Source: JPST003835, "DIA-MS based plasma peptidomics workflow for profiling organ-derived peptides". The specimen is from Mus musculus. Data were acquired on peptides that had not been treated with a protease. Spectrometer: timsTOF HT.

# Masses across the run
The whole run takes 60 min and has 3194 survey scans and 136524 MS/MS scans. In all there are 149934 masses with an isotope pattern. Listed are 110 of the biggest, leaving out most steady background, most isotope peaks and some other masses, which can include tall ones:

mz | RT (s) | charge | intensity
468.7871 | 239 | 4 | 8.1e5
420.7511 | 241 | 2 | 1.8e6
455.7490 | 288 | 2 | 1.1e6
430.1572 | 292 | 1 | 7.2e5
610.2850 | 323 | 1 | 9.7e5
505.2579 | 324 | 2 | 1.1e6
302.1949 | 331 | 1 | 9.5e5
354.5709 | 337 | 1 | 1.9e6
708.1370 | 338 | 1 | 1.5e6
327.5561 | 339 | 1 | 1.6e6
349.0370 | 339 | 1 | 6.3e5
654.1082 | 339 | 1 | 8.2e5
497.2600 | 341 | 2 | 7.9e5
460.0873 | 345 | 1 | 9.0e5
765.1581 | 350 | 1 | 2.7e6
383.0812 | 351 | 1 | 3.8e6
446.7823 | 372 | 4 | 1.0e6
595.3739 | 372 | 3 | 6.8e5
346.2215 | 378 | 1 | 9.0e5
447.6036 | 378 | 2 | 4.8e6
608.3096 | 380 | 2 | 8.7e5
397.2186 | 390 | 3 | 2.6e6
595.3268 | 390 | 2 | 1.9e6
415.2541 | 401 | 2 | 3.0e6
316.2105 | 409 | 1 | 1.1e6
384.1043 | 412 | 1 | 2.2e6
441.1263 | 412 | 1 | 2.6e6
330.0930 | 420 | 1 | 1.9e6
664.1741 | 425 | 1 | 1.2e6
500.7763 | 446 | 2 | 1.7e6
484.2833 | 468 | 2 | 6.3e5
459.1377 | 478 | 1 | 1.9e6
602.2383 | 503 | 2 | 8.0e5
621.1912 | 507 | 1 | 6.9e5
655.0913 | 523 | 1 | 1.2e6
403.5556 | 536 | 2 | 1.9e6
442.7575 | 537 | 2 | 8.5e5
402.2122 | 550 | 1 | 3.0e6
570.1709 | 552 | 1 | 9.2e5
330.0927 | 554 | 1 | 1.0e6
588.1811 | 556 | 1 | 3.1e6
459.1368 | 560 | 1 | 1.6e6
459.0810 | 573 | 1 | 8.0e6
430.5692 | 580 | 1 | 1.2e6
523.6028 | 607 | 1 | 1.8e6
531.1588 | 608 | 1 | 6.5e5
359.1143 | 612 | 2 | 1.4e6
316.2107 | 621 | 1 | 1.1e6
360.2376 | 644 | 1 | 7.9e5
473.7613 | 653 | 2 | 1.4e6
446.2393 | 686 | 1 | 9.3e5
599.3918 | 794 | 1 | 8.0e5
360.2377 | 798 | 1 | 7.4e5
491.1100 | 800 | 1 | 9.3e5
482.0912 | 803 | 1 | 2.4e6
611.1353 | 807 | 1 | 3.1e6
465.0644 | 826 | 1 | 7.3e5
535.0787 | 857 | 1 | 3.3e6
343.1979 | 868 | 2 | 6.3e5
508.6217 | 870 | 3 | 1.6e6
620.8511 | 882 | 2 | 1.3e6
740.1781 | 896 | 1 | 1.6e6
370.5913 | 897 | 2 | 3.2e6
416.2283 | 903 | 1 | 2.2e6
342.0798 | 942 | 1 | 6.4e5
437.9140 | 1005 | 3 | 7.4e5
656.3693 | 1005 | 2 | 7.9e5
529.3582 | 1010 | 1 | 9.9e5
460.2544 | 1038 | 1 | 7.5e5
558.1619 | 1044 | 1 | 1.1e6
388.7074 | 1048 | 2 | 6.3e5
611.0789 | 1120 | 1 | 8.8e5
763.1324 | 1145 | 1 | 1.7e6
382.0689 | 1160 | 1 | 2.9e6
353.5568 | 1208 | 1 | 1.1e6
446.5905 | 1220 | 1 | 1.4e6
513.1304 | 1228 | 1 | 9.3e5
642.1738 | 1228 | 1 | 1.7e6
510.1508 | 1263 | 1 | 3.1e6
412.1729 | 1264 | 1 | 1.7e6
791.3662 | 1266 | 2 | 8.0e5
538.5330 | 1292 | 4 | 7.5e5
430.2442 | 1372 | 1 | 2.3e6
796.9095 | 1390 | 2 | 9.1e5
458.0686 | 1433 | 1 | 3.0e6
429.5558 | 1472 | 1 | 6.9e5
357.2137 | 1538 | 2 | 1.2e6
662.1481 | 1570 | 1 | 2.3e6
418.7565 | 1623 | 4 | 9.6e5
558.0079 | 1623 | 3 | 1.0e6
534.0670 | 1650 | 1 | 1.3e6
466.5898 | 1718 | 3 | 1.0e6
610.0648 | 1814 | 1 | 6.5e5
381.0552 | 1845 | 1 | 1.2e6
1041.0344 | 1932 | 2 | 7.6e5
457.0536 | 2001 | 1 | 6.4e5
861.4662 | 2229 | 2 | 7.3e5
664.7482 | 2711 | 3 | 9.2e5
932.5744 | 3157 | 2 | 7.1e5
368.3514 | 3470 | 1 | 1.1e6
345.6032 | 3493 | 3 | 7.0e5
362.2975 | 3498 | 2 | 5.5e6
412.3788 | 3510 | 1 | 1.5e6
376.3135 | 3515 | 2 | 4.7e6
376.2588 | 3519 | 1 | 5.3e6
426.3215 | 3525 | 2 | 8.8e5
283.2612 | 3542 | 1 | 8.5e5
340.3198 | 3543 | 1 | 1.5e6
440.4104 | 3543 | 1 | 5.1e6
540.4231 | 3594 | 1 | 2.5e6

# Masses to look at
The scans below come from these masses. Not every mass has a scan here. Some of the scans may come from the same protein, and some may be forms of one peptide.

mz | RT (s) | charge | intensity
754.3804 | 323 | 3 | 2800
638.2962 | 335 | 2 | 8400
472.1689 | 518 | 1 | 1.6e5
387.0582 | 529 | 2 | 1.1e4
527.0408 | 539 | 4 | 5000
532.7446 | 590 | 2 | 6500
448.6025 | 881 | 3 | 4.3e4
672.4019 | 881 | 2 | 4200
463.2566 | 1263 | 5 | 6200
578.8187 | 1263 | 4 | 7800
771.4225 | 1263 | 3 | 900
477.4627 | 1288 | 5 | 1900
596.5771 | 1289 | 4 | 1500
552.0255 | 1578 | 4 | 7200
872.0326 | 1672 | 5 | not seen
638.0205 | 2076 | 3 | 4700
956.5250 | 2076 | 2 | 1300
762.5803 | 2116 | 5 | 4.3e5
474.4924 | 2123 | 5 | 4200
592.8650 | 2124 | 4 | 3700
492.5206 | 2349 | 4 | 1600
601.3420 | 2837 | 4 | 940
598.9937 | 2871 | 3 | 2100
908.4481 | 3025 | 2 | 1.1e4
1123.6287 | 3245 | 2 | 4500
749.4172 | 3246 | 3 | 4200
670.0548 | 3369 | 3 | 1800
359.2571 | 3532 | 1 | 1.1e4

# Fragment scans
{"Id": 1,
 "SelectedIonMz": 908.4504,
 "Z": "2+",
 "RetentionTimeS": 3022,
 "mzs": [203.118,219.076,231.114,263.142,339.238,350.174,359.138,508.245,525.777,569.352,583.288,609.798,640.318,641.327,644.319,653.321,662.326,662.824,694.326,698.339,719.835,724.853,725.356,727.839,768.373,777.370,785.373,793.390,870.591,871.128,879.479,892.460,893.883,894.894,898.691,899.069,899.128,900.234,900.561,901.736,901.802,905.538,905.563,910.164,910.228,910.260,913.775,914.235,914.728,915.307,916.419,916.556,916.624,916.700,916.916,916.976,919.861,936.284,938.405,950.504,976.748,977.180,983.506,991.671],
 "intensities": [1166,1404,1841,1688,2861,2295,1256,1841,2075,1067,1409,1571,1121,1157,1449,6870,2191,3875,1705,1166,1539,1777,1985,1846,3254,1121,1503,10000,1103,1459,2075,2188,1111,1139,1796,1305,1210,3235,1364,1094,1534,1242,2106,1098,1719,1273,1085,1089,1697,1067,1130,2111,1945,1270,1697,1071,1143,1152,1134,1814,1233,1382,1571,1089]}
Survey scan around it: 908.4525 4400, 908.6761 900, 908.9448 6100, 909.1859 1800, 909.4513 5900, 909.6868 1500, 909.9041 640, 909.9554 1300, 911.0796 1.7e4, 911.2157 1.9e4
Assignments:
y13++	793.39
b13-H2O++	768.37
PLK internal	339.24
y3	350.17
b7	879.48
b12-NH3++	725.36
b2	231.11
y5	508.25
b12-H2O++	724.85
y6	694.33
y2	263.14
a2	203.12
b11++	698.34
b13++	777.37
b5	569.35
Assignment: MVPLKYFENWSASMI
Est. probability: 99%
Lower-ranked matches: none in contention

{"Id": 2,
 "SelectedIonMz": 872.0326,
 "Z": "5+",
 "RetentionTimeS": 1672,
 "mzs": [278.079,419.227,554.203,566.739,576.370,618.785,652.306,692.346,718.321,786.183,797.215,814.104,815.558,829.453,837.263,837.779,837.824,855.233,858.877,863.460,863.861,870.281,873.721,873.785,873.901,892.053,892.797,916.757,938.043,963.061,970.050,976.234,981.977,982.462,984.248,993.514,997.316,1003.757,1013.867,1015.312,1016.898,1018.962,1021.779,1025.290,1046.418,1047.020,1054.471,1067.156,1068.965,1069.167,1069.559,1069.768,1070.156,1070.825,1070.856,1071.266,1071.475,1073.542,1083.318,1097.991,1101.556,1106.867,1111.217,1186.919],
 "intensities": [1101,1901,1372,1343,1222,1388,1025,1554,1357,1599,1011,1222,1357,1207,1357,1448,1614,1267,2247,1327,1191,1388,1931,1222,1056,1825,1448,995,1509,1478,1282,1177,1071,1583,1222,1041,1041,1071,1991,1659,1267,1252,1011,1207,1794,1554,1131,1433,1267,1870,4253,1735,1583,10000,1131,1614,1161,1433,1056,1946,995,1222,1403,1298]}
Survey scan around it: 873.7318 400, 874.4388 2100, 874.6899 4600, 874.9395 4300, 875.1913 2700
Assignments: nothing assigned
Assignment: unassigned

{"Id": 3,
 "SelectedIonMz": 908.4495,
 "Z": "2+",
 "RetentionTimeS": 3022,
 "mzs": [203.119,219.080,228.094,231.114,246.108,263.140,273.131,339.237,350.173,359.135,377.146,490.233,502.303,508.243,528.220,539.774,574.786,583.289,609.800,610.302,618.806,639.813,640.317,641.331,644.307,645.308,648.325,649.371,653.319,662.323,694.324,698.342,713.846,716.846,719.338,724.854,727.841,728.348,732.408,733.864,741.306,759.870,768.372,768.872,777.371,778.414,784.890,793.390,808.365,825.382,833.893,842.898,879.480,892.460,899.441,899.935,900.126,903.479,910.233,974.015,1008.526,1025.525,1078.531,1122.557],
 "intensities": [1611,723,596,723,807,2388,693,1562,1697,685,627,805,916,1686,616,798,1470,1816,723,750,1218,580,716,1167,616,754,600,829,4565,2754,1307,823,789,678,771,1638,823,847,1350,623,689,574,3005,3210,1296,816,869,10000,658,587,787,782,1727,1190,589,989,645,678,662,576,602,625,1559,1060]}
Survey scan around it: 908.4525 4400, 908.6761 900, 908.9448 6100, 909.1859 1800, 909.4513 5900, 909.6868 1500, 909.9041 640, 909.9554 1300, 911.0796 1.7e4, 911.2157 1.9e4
Same precursor as scan 1 and at about the same time. Recurring here: that scan's b7, b11++, b13++, y2, y3, y5, y6 and y13++.
Assignments:
y13++	793.39
b13-NH3++	768.87
b13-H2O++	768.37
y2	263.14
b7	879.48
y3	350.17
y5	508.24
b12-H2O++	724.85
a2	203.12
PLK internal	339.24
b6	732.41
y6	694.32
b13++	777.37
b9	1122.56
p-NH3++	899.94
PLKY internal	502.30
y13-NH3++	784.89
PLKYF internal	649.37
b11++	698.34
PLKYFE internal	778.41
SAS internal	246.11
y5-H2O	490.23
b14-H2O++	833.89
b14++	842.90
SM internal	219.08
b2	231.11
y7	808.37
SASM internal	377.15
b12++	733.86
b8	1008.53
p-H2O++	899.44
Assignment: MVPLKYFENWSASMI
Est. probability: 99%
Lower-ranked matches: none in contention

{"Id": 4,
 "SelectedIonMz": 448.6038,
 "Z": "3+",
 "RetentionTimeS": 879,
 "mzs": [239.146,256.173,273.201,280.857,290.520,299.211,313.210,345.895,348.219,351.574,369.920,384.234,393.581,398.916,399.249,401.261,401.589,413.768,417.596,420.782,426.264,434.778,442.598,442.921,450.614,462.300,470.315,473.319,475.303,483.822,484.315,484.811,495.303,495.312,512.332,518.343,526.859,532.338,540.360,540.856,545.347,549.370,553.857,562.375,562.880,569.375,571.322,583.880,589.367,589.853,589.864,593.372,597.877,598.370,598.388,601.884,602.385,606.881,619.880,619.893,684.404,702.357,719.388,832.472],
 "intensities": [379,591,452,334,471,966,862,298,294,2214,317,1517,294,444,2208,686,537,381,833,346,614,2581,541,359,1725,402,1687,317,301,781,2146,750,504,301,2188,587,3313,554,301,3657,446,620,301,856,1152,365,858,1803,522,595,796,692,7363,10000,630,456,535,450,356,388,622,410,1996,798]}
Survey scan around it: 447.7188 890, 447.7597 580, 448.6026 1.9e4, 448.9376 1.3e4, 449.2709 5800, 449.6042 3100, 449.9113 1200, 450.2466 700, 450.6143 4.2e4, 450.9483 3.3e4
Assignments:
b10++	597.88
b9++	540.86
b7++	434.78
b4	512.33
b8++	484.32
y6	719.39
b3	384.23
b5++	313.21
y7	832.47
b7-NH3++	426.26
b2	256.17
b9-NH3++	532.34
p-H2O+++	442.60
b10-NH3++	589.37
b4-NH3	495.30
y6-NH3	702.36
b2-NH3	239.15
p-NH3+++	442.92
b8-H2O++	475.30
b6-NH3++	348.22
Assignment: RVQKLSRVINM
Est. probability: 99%
Lower-ranked matches: none in contention

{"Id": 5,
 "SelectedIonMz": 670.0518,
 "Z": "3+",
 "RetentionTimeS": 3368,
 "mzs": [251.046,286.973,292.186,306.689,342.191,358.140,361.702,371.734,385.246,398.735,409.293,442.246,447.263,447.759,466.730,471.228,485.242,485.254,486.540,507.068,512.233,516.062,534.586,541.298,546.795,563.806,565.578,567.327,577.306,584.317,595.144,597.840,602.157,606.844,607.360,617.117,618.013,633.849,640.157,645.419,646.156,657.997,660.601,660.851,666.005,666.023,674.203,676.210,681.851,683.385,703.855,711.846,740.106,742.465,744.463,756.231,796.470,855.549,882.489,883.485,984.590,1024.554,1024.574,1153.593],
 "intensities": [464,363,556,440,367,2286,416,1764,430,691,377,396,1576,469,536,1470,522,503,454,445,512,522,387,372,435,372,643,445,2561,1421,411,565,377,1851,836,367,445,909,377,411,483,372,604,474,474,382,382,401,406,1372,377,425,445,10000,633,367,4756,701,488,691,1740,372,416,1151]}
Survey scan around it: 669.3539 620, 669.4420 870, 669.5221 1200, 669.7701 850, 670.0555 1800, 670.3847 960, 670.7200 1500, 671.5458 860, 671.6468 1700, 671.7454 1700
Assignments:
y6	742.47
b7	796.47
b10++	577.31
PME internal	358.14
y10++	606.84
y6++	371.73
y8	984.59
b8++	447.26
LPME internal	471.23
b5	584.32
b6	683.39
b10	1153.59
b11++	633.85
y7	855.55
b7++	398.74
y10-H2O++	597.84
b4	485.24
b15++	882.49
y5	645.42
b9	1024.55
b6++	342.19
Assignment: VDNRVVLPMELPIRMLI
Est. probability: 99%
Lower-ranked matches: none in contention

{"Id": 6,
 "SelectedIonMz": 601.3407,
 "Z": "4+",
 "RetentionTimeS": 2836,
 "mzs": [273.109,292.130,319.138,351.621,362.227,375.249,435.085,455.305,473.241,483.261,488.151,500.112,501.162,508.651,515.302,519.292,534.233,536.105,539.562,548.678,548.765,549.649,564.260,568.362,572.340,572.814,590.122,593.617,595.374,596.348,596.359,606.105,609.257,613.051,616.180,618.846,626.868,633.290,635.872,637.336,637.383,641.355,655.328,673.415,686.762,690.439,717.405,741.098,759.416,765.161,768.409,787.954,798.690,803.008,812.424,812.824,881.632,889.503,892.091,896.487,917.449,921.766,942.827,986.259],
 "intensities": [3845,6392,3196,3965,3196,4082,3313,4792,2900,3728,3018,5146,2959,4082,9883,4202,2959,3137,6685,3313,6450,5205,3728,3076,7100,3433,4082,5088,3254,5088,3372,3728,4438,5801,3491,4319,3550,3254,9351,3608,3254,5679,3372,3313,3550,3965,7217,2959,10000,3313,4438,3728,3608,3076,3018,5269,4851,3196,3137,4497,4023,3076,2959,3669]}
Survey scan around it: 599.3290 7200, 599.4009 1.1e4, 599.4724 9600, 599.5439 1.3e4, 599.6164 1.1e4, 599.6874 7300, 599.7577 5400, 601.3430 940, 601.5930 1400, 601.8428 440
Assignments:
b6	759.42
y9++	515.30
y11++	635.87
y12++	717.41
b5	596.35
y5	690.44
b4	483.26
y5-NH3	673.42
Assignment: [Acetyl]-ARNVLYPLYQLGGPQLRVFR
Est. probability: 90%
Lower-ranked matches: none in contention

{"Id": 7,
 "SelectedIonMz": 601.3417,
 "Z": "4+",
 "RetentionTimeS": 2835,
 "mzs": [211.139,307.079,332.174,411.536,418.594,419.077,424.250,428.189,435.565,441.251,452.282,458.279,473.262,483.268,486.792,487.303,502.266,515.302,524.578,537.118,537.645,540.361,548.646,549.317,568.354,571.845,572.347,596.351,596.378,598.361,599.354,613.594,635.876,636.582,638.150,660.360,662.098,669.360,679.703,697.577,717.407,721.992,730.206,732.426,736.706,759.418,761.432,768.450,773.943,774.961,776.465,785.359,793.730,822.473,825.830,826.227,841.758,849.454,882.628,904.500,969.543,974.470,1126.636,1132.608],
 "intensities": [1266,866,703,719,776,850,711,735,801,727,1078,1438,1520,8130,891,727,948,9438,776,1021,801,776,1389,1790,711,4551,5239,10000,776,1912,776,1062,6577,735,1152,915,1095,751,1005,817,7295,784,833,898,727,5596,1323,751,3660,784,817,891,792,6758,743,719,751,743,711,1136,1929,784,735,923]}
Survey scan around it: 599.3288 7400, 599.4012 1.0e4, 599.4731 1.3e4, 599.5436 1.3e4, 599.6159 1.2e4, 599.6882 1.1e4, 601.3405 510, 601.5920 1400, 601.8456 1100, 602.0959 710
The same precursor as scan 6 and at about the same time. Shared peaks include that scan's b4, b5, b6, y9++, y11++ and y12++.
Assignments:
b5	596.35
y9++	515.30
b4	483.27
y12++	717.41
y14++	822.47
y11++	635.88
b6	759.42
y10++ M+1	572.35
y10++	571.85
y13++	773.94
b8	969.54
y7++	458.28
y14+++	548.65
b16-H2O++	904.50
PLYQ internal	502.27
b9	1132.61
y8++	486.79
y11+++	424.25
a5	568.35
Assignment: [Acetyl]-ARNVLYPLYQLGGPQLRVFR
Est. probability: 99%
Lower-ranked matches: none in contention

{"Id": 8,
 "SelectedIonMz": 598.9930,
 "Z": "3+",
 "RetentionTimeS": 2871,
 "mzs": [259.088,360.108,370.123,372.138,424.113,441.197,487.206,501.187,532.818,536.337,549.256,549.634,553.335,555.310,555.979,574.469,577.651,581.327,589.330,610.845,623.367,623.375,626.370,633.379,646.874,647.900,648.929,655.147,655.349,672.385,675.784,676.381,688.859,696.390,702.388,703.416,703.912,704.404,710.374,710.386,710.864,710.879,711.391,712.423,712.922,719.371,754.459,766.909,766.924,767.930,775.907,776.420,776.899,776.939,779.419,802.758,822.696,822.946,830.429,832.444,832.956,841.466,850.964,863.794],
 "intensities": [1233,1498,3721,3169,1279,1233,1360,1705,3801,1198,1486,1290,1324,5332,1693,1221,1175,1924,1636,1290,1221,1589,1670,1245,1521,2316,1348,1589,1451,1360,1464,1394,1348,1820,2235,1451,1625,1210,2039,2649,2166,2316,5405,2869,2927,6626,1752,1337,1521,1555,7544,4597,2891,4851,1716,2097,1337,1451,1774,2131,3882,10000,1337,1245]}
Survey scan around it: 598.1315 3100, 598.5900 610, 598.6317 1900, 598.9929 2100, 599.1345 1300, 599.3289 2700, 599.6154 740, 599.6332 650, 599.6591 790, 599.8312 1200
Assignments:
y14++	841.47
b13++	775.91
y13++	776.94
y14-NH3++	832.96
b3	372.14
y12++ M+1	712.92
y12++	712.42
y11++	647.90
b12++ M+1	710.88
b14++	832.44
b12++	710.37
y6	754.46
b4	501.19
y5	626.37
y12-NH3++	703.91
y13-H2O++	767.93
y12-H2O++	703.42
EEEV internal	487.21
Assignment: [Acetyl]-AEEEVAKLEKHLMLL
Est. probability: 99%
Lower-ranked matches: none in contention

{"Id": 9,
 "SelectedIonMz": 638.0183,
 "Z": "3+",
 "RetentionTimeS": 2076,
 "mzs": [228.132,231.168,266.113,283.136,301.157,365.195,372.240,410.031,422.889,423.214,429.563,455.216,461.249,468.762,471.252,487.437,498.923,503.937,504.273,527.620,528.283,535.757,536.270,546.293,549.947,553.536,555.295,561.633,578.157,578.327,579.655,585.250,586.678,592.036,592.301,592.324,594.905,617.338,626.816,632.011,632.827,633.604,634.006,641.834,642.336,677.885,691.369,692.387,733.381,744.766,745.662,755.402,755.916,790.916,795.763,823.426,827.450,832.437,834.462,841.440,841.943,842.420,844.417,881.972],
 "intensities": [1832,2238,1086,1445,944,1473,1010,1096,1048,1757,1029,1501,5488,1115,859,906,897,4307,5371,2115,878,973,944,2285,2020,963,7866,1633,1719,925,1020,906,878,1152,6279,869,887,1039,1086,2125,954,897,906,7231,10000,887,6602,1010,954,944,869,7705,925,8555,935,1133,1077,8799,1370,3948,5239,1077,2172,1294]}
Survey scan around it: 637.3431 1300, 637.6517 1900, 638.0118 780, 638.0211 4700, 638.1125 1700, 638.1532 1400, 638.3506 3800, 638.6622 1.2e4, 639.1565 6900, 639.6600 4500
Assignments:
b11++ M+1	642.34
b15-H2O++	832.44
b14++	790.92
b13++	755.40
b11++	641.83
b12++	691.37
b10++	592.30
b15++ M+1	841.94
b15++	841.44
y2	231.17
b7	844.42
p-H2O+++	632.01
VQ internal	228.13
IEDP internal	455.22
b6++	365.20
b16-H2O++	881.97
b3	372.24
b9++	535.76
b11-H2O++	632.83
Assignment: SKRDIEDPEIVVQATVL
Est. probability: 99%
Lower-ranked matches: none in contention

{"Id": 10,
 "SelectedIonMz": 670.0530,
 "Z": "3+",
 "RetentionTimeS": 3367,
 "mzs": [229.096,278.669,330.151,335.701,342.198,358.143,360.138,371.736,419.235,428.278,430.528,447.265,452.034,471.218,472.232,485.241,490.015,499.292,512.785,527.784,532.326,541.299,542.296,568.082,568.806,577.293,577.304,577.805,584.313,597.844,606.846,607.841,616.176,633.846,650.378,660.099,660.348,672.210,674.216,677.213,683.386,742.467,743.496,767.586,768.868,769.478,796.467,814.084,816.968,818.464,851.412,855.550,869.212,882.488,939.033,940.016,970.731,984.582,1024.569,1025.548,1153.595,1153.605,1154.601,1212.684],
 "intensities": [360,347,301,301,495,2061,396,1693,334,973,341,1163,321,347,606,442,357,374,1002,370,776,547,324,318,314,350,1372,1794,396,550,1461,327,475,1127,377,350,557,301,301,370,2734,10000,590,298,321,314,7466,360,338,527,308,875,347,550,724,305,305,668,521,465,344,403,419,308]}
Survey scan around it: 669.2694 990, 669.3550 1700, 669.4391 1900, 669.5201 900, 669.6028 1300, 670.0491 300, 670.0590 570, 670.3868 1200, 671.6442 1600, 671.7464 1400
Same precursor as scan 5 and at about the same time. The peaks in common include scan 5's b10++, b11++, b15++, y6, y6++, y7, y8 and y10++.
Assignments:
y6	742.47
b7	796.47
b6	683.39
PME internal	358.14
b10++ M+1	577.81
y6++	371.74
y10++	606.85
b10++	577.30
b8++	447.27
b11++	633.85
b9++	512.79
y7++	428.28
y7	855.55
y4	532.33
b16++	939.03
y8	984.58
y10-H2O++	597.84
b15++	882.49
b9	1024.57
b6++	342.20
b4	485.24
b10 M+1	1154.60
b10	1153.61
b5	584.31
b14++	816.97
y10	1212.68
Assignment: VDNRVVLPMELPIRMLI
Est. probability: 99%
Lower-ranked matches: none in contention

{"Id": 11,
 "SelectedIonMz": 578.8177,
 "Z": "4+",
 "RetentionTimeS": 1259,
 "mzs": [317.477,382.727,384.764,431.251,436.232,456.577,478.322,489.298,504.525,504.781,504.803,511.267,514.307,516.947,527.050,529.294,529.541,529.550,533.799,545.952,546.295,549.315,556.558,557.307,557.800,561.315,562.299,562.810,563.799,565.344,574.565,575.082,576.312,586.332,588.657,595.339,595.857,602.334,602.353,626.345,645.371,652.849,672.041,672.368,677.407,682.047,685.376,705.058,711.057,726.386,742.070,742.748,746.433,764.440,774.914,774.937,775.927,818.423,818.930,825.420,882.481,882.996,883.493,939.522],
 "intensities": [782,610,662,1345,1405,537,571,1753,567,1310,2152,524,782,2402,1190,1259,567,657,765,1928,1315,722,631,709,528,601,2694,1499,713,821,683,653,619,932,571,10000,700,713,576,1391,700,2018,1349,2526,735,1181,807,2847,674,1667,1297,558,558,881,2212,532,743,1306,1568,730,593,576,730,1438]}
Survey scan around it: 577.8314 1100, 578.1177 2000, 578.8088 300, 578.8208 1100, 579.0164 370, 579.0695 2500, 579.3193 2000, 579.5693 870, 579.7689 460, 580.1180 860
Assignments:
y10++	595.34
y18+++	705.06
b10++	562.30
y13+++	516.95
y13++	774.91
y11++	652.85
y14+++	545.95
y8++	489.30
y12++	726.39
y14++ M+1	818.93
b4	436.23
y16+++	626.35
y17+++	672.04
b8++	431.25
b9++	504.78
y14++	818.42
y10-H2O++	586.33
b7	764.44
b6	677.41
b5	549.32
p-NH3++++	574.57
b19+++	711.06
b7++	382.73
y15++	882.48
y15+++	588.66
b7-H2O	746.43
Assignment: AQVHLKSPFDPDNKRVKGIY
Est. probability: 99%
Lower-ranked matches: none in contention

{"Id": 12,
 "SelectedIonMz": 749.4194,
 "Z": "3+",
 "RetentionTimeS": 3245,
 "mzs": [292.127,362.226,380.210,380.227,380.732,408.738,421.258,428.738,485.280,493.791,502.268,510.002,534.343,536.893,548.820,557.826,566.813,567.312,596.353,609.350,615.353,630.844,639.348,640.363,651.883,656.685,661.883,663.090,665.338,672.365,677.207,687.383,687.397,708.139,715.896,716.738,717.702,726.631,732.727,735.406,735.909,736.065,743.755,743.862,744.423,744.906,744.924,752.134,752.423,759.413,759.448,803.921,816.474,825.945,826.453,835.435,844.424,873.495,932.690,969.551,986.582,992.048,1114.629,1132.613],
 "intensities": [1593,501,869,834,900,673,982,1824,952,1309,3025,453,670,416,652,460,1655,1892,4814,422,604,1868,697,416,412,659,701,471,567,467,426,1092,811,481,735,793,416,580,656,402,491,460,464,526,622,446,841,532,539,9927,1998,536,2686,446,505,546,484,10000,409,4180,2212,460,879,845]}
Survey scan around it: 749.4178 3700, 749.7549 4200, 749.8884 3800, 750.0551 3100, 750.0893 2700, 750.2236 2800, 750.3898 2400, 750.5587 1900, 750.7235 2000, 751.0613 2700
Relative to scan 6, the neutral mass is about 156.10 Da lighter. The peaks in common include that scan's b5 and b6. Moved by the same mass, divided by the ion's charge: scan 6's y5 to 534.34 (y4 here), y11++ to 557.83 (y10++ here), y12++ to 639.35 (y11++ here).
Assignments:
y8	873.50
b6	759.41
b5	596.35
b8	969.55
PLYQ internal	502.27
y7	816.47
y9	986.58
y6	759.45
b9++ M+1	567.31
b10++	630.84
b7++	428.74
b9++	566.81
YQ internal	292.13
y9++	493.79
b11++	687.38
y3	421.26
b8++	485.28
y10	1114.63
b6++	380.21
b9	1132.61
y13++ M+1	744.92
y6++	380.23
b12++	715.90
y11++	639.35
y7++	408.74
y4	534.34
y13++	744.42
PLYQL internal	615.35
y14++ M+1	826.45
y13-NH3++	735.91
p-NH3+++	743.76
y10++	557.83
y14++	825.95
b13-H2O++	735.41
Assignment: [Acetyl]-ARNVLYPLYQLGGPQLRVF
Est. probability: 99%
Lower-ranked matches: none in contention

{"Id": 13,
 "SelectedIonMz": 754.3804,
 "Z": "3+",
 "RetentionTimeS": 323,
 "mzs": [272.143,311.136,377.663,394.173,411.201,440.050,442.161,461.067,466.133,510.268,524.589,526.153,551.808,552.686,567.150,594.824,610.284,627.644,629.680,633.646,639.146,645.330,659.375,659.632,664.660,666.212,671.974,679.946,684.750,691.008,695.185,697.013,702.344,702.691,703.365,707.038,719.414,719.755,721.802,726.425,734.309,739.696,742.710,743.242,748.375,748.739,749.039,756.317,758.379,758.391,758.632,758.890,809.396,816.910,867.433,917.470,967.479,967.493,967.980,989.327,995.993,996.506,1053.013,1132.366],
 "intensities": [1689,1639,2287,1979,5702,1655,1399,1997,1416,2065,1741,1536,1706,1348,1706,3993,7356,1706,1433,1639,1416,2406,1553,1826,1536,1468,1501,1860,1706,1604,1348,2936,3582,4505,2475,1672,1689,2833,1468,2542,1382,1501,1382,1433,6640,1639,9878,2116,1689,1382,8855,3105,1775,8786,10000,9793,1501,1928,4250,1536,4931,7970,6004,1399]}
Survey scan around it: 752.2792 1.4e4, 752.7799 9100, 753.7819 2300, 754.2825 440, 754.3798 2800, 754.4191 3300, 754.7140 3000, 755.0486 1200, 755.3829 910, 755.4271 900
Assignments:
y16++	867.43
y15++	816.91
p-H2O+++	748.38
y20++	1053.01
b5-H2O	411.20
y19++	995.99
y10++	594.82
b6-H2O	510.27
y18++	967.49
b4-NH3	311.14
Assignment: GVNGTVTSNGADSPRNRKEKSS
Est. probability: 90%
Lower-ranked matches: none in contention

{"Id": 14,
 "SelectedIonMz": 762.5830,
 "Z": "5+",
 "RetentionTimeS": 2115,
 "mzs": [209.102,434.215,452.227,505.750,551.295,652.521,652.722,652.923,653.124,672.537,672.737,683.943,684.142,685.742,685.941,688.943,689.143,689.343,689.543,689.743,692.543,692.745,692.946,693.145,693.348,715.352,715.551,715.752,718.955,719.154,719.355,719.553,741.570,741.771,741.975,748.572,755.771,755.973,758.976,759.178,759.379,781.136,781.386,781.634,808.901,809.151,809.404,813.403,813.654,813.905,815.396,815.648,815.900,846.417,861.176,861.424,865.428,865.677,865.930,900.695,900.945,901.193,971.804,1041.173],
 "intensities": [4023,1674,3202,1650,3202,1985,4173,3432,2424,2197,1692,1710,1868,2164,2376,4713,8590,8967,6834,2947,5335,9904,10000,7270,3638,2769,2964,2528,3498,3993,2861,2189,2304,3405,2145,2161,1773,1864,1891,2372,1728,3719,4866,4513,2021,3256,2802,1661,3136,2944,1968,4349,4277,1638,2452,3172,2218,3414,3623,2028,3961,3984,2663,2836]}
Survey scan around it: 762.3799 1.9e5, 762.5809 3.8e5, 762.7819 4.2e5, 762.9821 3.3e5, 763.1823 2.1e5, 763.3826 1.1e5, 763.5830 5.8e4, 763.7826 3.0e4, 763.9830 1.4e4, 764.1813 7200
Assignments: nothing assigned
Assignment: unassigned

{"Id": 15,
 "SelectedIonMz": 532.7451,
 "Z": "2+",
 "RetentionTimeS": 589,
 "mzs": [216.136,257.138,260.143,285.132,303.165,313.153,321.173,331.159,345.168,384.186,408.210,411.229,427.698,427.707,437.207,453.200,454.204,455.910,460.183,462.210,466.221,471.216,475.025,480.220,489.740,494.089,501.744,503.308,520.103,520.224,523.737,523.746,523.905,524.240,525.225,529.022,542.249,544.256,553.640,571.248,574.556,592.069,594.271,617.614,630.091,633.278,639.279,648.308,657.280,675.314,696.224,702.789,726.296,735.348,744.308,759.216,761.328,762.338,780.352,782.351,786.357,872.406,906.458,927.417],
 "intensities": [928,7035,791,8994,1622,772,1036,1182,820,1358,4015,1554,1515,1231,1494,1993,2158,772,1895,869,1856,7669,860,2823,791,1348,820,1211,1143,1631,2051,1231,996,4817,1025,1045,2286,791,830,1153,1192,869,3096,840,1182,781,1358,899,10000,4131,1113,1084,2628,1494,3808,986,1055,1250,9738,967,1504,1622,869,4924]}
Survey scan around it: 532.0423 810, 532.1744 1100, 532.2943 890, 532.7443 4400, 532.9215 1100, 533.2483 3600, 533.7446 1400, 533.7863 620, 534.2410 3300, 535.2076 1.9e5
Assignments:
b5	657.28
y7	780.35
b2	285.13
b3	471.22
a2	257.14
y8	927.42
y4	408.21
b6	744.31
y6	594.27
b8++	480.22
b6-H2O	726.30
b4	542.25
p-H2O++	523.74
b3-H2O	453.20
WADS internal	460.18
y3-H2O	303.17
b7	872.41
b7-H2O++	427.70
y7-H2O	762.34
DSK internal	331.16
y3	321.17
SK internal	216.14
Assignment: HFWADSKSS
Est. probability: 99%
Lower-ranked matches: none in contention

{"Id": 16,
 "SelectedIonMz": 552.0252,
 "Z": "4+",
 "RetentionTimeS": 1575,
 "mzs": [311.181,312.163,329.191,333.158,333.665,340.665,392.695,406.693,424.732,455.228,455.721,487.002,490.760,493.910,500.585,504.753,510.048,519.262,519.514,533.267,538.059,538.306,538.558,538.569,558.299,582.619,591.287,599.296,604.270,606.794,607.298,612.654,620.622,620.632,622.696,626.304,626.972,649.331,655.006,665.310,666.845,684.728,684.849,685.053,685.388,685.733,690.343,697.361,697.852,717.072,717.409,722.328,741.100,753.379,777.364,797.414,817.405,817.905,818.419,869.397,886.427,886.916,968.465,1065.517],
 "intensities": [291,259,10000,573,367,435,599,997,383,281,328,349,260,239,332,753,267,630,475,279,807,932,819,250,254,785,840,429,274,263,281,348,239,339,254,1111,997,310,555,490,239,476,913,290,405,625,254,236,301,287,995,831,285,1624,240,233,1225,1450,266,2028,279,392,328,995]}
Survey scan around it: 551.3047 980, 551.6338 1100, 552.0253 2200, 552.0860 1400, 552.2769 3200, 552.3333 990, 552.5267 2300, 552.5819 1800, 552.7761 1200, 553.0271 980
Assignments:
y3	329.19
b15+++	626.30
b6++	406.69
b17++	1065.52
b8++	504.75
b5++	333.16
b5	665.31
y10++	599.30
b12+++	500.59
y3-H2O	311.18
b7++	455.23
y3-NH3	312.16
y12++	697.36
Assignment: DQQHRFPVFMGRVYDPRG
Est. probability: 90%
Lower-ranked matches: none in contention

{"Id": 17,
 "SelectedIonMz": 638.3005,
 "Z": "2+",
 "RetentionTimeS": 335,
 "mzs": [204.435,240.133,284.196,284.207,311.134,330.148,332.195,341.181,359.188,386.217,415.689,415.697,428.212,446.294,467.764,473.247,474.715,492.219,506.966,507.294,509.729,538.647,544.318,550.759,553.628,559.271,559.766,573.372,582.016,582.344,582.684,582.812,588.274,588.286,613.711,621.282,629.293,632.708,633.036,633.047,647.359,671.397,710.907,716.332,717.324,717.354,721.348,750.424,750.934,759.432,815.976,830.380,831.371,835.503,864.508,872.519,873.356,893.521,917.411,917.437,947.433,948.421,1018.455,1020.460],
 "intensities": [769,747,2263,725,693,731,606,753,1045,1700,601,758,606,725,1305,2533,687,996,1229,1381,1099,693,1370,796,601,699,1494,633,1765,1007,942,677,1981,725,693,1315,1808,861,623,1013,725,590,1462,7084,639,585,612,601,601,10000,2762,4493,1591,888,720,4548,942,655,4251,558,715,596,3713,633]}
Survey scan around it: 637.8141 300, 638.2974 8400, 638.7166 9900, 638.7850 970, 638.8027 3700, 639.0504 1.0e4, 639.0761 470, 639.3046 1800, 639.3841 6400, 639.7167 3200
Assignments:
y7	716.33
y8	830.38
y9	917.41
y10	1018.46
y4	473.25
y5	588.27
p-H2O++	629.29
y3	386.22
y10++	509.73
b4	359.19
b10-NH3	873.36
y11-NH3++	550.76
b4-H2O	341.18
b3-H2O	240.13
y11++	559.27
b5-H2O	428.21
y8++	415.69
Assignment: GTVTSNGADSPRN
Est. probability: 99%
Lower-ranked matches: none in contention

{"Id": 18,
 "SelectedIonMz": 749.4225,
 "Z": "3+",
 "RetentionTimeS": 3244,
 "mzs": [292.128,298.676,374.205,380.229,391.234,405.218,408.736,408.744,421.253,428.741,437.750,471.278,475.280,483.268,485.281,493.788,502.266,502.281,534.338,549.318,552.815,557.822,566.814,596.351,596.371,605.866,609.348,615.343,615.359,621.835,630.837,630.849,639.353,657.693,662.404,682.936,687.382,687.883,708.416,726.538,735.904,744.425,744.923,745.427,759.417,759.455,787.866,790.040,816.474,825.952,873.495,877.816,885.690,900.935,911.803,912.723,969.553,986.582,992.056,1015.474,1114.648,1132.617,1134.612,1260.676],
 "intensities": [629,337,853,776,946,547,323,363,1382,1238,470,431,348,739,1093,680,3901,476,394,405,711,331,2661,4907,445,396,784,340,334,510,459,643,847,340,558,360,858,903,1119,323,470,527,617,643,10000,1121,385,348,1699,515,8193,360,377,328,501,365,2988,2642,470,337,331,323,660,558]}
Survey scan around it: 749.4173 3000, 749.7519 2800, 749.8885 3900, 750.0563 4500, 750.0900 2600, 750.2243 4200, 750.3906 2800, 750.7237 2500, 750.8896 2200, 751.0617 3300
The same precursor as scan 12 and at about the same time. Recurring here: that scan's y8, y9, y9++, y10, y10++, y11++, y13++ and y14++.
Assignments:
b6	759.42
y8	873.50
b5	596.35
PLYQ internal	502.27
b8	969.55
b9++	566.81
y9	986.58
y7	816.47
y3	421.25
b7++	428.74
y6	759.46
b8++	485.28
b11++ M+1	687.88
b11++	687.38
LYP internal	374.21
y11++	639.35
y6++	380.23
b4	483.27
y9++	493.79
y13++ M+2	745.43
YQ internal	292.13
y13++ M+1	744.92
y5	662.40
b10	1260.68
y13++	744.43
y14++	825.95
b10-H2O++	621.84
b13-NH3++	735.90
b10++	630.84
y10-NH3++	549.32
y4	534.34
b5++	298.68
y10++	557.82
y10	1114.65
y7++	408.74
b9	1132.62
Assignment: [Acetyl]-ARNVLYPLYQLGGPQLRVF
Est. probability: 99%
Lower-ranked matches: none in contention

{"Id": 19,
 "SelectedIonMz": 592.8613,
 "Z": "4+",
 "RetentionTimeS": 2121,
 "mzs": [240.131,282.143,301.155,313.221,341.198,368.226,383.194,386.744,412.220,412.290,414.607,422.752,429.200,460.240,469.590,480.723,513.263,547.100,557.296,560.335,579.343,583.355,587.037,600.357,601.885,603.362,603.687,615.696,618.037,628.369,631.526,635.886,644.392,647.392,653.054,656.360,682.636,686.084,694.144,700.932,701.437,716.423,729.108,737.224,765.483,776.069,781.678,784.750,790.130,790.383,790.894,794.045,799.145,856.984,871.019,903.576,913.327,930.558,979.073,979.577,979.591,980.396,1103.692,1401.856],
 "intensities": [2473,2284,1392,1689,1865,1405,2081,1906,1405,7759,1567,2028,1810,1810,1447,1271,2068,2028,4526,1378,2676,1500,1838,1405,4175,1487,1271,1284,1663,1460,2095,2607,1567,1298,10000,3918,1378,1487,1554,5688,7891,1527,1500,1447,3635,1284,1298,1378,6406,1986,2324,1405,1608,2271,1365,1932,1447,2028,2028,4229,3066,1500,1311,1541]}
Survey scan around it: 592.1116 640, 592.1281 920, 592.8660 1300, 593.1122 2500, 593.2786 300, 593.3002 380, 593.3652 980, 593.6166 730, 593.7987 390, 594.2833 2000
Assignments:
y17+++	653.05
y12++ M+1	701.44
b4	412.29
y12++	700.93
PTTEK internal	557.30
y17++ M+1	979.58
y10++	601.89
y16++	930.56
y17++	979.07
y7	903.58
PTTE internal	429.20
TTEK internal	460.24
b3	313.22
y18+++	686.08
b17+++	628.37
y15-H2O++	871.02
y9	1103.69
Assignment: ALKVPTTEKPTVTVNFRKLLL
Est. probability: 90%
Lower-ranked matches: none in contention

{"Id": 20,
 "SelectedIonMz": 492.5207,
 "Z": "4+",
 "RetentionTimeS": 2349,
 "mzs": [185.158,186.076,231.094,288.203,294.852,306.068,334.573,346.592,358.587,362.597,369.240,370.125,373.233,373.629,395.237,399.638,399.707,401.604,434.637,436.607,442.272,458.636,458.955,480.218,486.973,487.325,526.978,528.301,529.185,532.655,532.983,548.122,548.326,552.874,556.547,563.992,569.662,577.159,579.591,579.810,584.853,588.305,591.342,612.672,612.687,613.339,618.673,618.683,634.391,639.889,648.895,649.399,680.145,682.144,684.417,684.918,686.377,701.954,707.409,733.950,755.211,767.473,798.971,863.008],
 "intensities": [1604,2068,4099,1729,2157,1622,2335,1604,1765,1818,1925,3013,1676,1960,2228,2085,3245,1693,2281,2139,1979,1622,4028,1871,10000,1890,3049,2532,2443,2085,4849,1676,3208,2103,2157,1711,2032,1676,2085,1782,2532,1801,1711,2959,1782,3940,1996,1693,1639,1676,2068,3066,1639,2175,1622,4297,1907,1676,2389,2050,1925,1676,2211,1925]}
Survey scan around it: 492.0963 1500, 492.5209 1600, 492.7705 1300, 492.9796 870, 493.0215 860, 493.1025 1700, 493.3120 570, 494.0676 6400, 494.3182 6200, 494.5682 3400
Assignments:
y4	548.33
y10++ M+1	649.40
y8++	528.30
y9++	584.85
y13+++	532.66
y10++	648.90
y12++	733.95
y15+++	618.67
y2	288.20
y10-H2O++	639.89
y12-CH4SO++	701.95
y11++	684.42
Assignment: [Acetyl]-AEEEVAKLEKHLM[Oxidation]LLR
Est. probability: 90%
Lower-ranked matches: none in contention

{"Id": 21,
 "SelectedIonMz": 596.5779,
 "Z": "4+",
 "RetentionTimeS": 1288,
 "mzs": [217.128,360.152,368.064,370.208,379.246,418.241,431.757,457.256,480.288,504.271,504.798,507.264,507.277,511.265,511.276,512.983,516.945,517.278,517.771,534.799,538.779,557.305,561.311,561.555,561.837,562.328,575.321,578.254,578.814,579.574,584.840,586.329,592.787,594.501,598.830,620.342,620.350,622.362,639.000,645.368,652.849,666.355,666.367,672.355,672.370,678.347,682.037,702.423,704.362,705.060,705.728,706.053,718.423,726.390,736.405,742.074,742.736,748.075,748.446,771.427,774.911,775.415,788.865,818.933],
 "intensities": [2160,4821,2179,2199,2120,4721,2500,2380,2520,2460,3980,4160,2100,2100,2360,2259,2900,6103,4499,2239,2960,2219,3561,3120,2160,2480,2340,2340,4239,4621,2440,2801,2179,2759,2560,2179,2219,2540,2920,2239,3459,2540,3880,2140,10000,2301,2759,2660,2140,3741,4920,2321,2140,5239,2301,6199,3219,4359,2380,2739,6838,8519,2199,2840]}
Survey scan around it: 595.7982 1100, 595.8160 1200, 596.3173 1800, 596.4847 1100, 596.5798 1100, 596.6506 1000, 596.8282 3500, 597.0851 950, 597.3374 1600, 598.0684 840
Relative to scan 11, the neutral mass is about 71.04 Da heavier. Shared peaks include scan 11's y11++, y12++, y13++, y13+++ and y18+++. Moved by the same mass, divided by the ion's charge: that scan's b4 to 507.26 (b5 here), b5 to 620.35 (b6 here), b6 to 748.45 (b7 here), b7++ to 418.24 (b8++ here).
Assignments:
y13++ M+1	775.42
y13++	774.91
y12++	726.39
PFD internal	360.15
b8++	418.24
y20++++	578.81
b5	507.26
y18+++	705.06
y11++	652.85
y13+++	516.95
y10-H2O++	586.33
y20+++	771.43
y4	480.29
y5-NH3	562.33
b7	748.45
b6	620.35
b4	370.21
y6-NH3	718.42
HLK internal	379.25
Assignment: AAQVHLKSPFDPDNKRVKGIY
Est. probability: 99%
Lower-ranked matches: none in contention

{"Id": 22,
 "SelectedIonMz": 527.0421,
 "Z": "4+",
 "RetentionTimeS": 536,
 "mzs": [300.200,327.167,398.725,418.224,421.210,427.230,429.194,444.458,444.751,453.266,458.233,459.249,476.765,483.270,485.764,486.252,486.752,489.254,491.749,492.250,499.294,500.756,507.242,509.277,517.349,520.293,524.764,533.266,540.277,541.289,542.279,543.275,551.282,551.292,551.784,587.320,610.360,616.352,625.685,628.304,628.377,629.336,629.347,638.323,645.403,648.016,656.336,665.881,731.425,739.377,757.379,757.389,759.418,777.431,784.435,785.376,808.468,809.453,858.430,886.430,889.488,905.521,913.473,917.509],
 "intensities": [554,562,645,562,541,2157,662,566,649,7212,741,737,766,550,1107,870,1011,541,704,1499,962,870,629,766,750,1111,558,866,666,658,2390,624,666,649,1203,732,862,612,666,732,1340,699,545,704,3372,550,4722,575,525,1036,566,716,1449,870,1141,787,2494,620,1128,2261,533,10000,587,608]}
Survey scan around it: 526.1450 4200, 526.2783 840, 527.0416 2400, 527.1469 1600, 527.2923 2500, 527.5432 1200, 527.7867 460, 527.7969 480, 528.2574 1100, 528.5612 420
Assignments:
y7	905.52
y7++	453.27
b6	656.34
y5	645.40
y6	808.47
b10-H2O++	542.28
b8	886.43
PYQRTL internal	759.42
y5-NH3	628.38
a8	858.43
b7-H2O	739.38
y10++	610.36
y4	517.35
b4	458.23
b6-H2O	638.32
b10++	551.28
y16+++	625.69
y7-NH3++	444.75
y11-H2O++	665.88
b7	757.38
Assignment: TEARPTTEKSVPYQRTLK
Est. probability: 99%
Lower-ranked matches: none in contention

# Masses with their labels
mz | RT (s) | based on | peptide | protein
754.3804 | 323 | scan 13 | GVNGTVTSNGADSPRNRKEKSS | Tram1
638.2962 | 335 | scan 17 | GTVTSNGADSPRN | Tram1
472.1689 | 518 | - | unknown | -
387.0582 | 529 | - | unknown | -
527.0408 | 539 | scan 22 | TEARPTTEKSVPYQRTLK | Sardh
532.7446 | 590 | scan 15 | HFWADSKSS | Cyb5b
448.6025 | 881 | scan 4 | RVQKLSRVINM | Psmd6
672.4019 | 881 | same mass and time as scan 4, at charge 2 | RVQKLSRVINM | Psmd6
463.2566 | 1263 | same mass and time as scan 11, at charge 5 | AQVHLKSPFDPDNKRVKGIY | Sardh
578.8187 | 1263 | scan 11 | AQVHLKSPFDPDNKRVKGIY | Sardh
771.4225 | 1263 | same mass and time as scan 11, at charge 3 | AQVHLKSPFDPDNKRVKGIY | Sardh
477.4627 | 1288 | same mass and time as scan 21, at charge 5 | AAQVHLKSPFDPDNKRVKGIY | Sardh
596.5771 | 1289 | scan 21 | AAQVHLKSPFDPDNKRVKGIY | Sardh
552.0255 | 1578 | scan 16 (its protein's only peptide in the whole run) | DQQHRFPVFMGRVYDPRG | Serping1 (rests on one peptide)
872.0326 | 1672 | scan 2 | unknown | -
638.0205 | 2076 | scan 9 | SKRDIEDPEIVVQATVL | Pdxk
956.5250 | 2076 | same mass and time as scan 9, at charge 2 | SKRDIEDPEIVVQATVL | Pdxk
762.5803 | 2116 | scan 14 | unknown | -
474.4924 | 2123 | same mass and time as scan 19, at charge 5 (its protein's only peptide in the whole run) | ALKVPTTEKPTVTVNFRKLLL | Eif4g1 (rests on one peptide)
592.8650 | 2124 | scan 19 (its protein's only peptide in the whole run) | ALKVPTTEKPTVTVNFRKLLL | Eif4g1 (rests on one peptide)
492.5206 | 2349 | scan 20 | [Acetyl]-AEEEVAKLEKHLM[Oxidation]LLR | Ankfy1
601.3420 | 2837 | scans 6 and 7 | [Acetyl]-ARNVLYPLYQLGGPQLRVFR | Mrpl23
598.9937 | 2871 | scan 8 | [Acetyl]-AEEEVAKLEKHLMLL | Ankfy1
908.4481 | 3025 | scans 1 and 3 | MVPLKYFENWSASMI | Mtco2
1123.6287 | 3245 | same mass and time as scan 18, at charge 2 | [Acetyl]-ARNVLYPLYQLGGPQLRVF | Mrpl23
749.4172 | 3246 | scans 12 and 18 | [Acetyl]-ARNVLYPLYQLGGPQLRVF | Mrpl23
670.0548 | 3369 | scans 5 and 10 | VDNRVVLPMELPIRMLI | Mtco2
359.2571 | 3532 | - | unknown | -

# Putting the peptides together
- Scans 1, 3, 5 and 10: 2 peptides of Cytochrome c oxidase subunit 2 (Mtco2, P00405). These scans cover residues 138-154 and 213-227 of its 227 residues.
- Scans 6, 7, 12 and 18: 2 peptides of Large ribosomal subunit protein uL23m (Mrpl23, O35972). These scans cover residues 2-21 of its 146 residues.
- Scans 8 and 20: 2 peptides of Rabankyrin-5 (Ankfy1, Q810B6). These scans cover residues 2-17 of its 1169 residues.
- Scans 11, 21 and 22: 3 peptides of Sarcosine dehydrogenase, mitochondrial (Sardh, Q99LB7). These scans cover residues 30-47 and 899-919 of its 919 residues.
- Scans 13 and 17: 2 peptides of Translocating chain-associated membrane protein 1 (Tram1, Q91V04). These scans cover residues 353-374 of its 374 residues.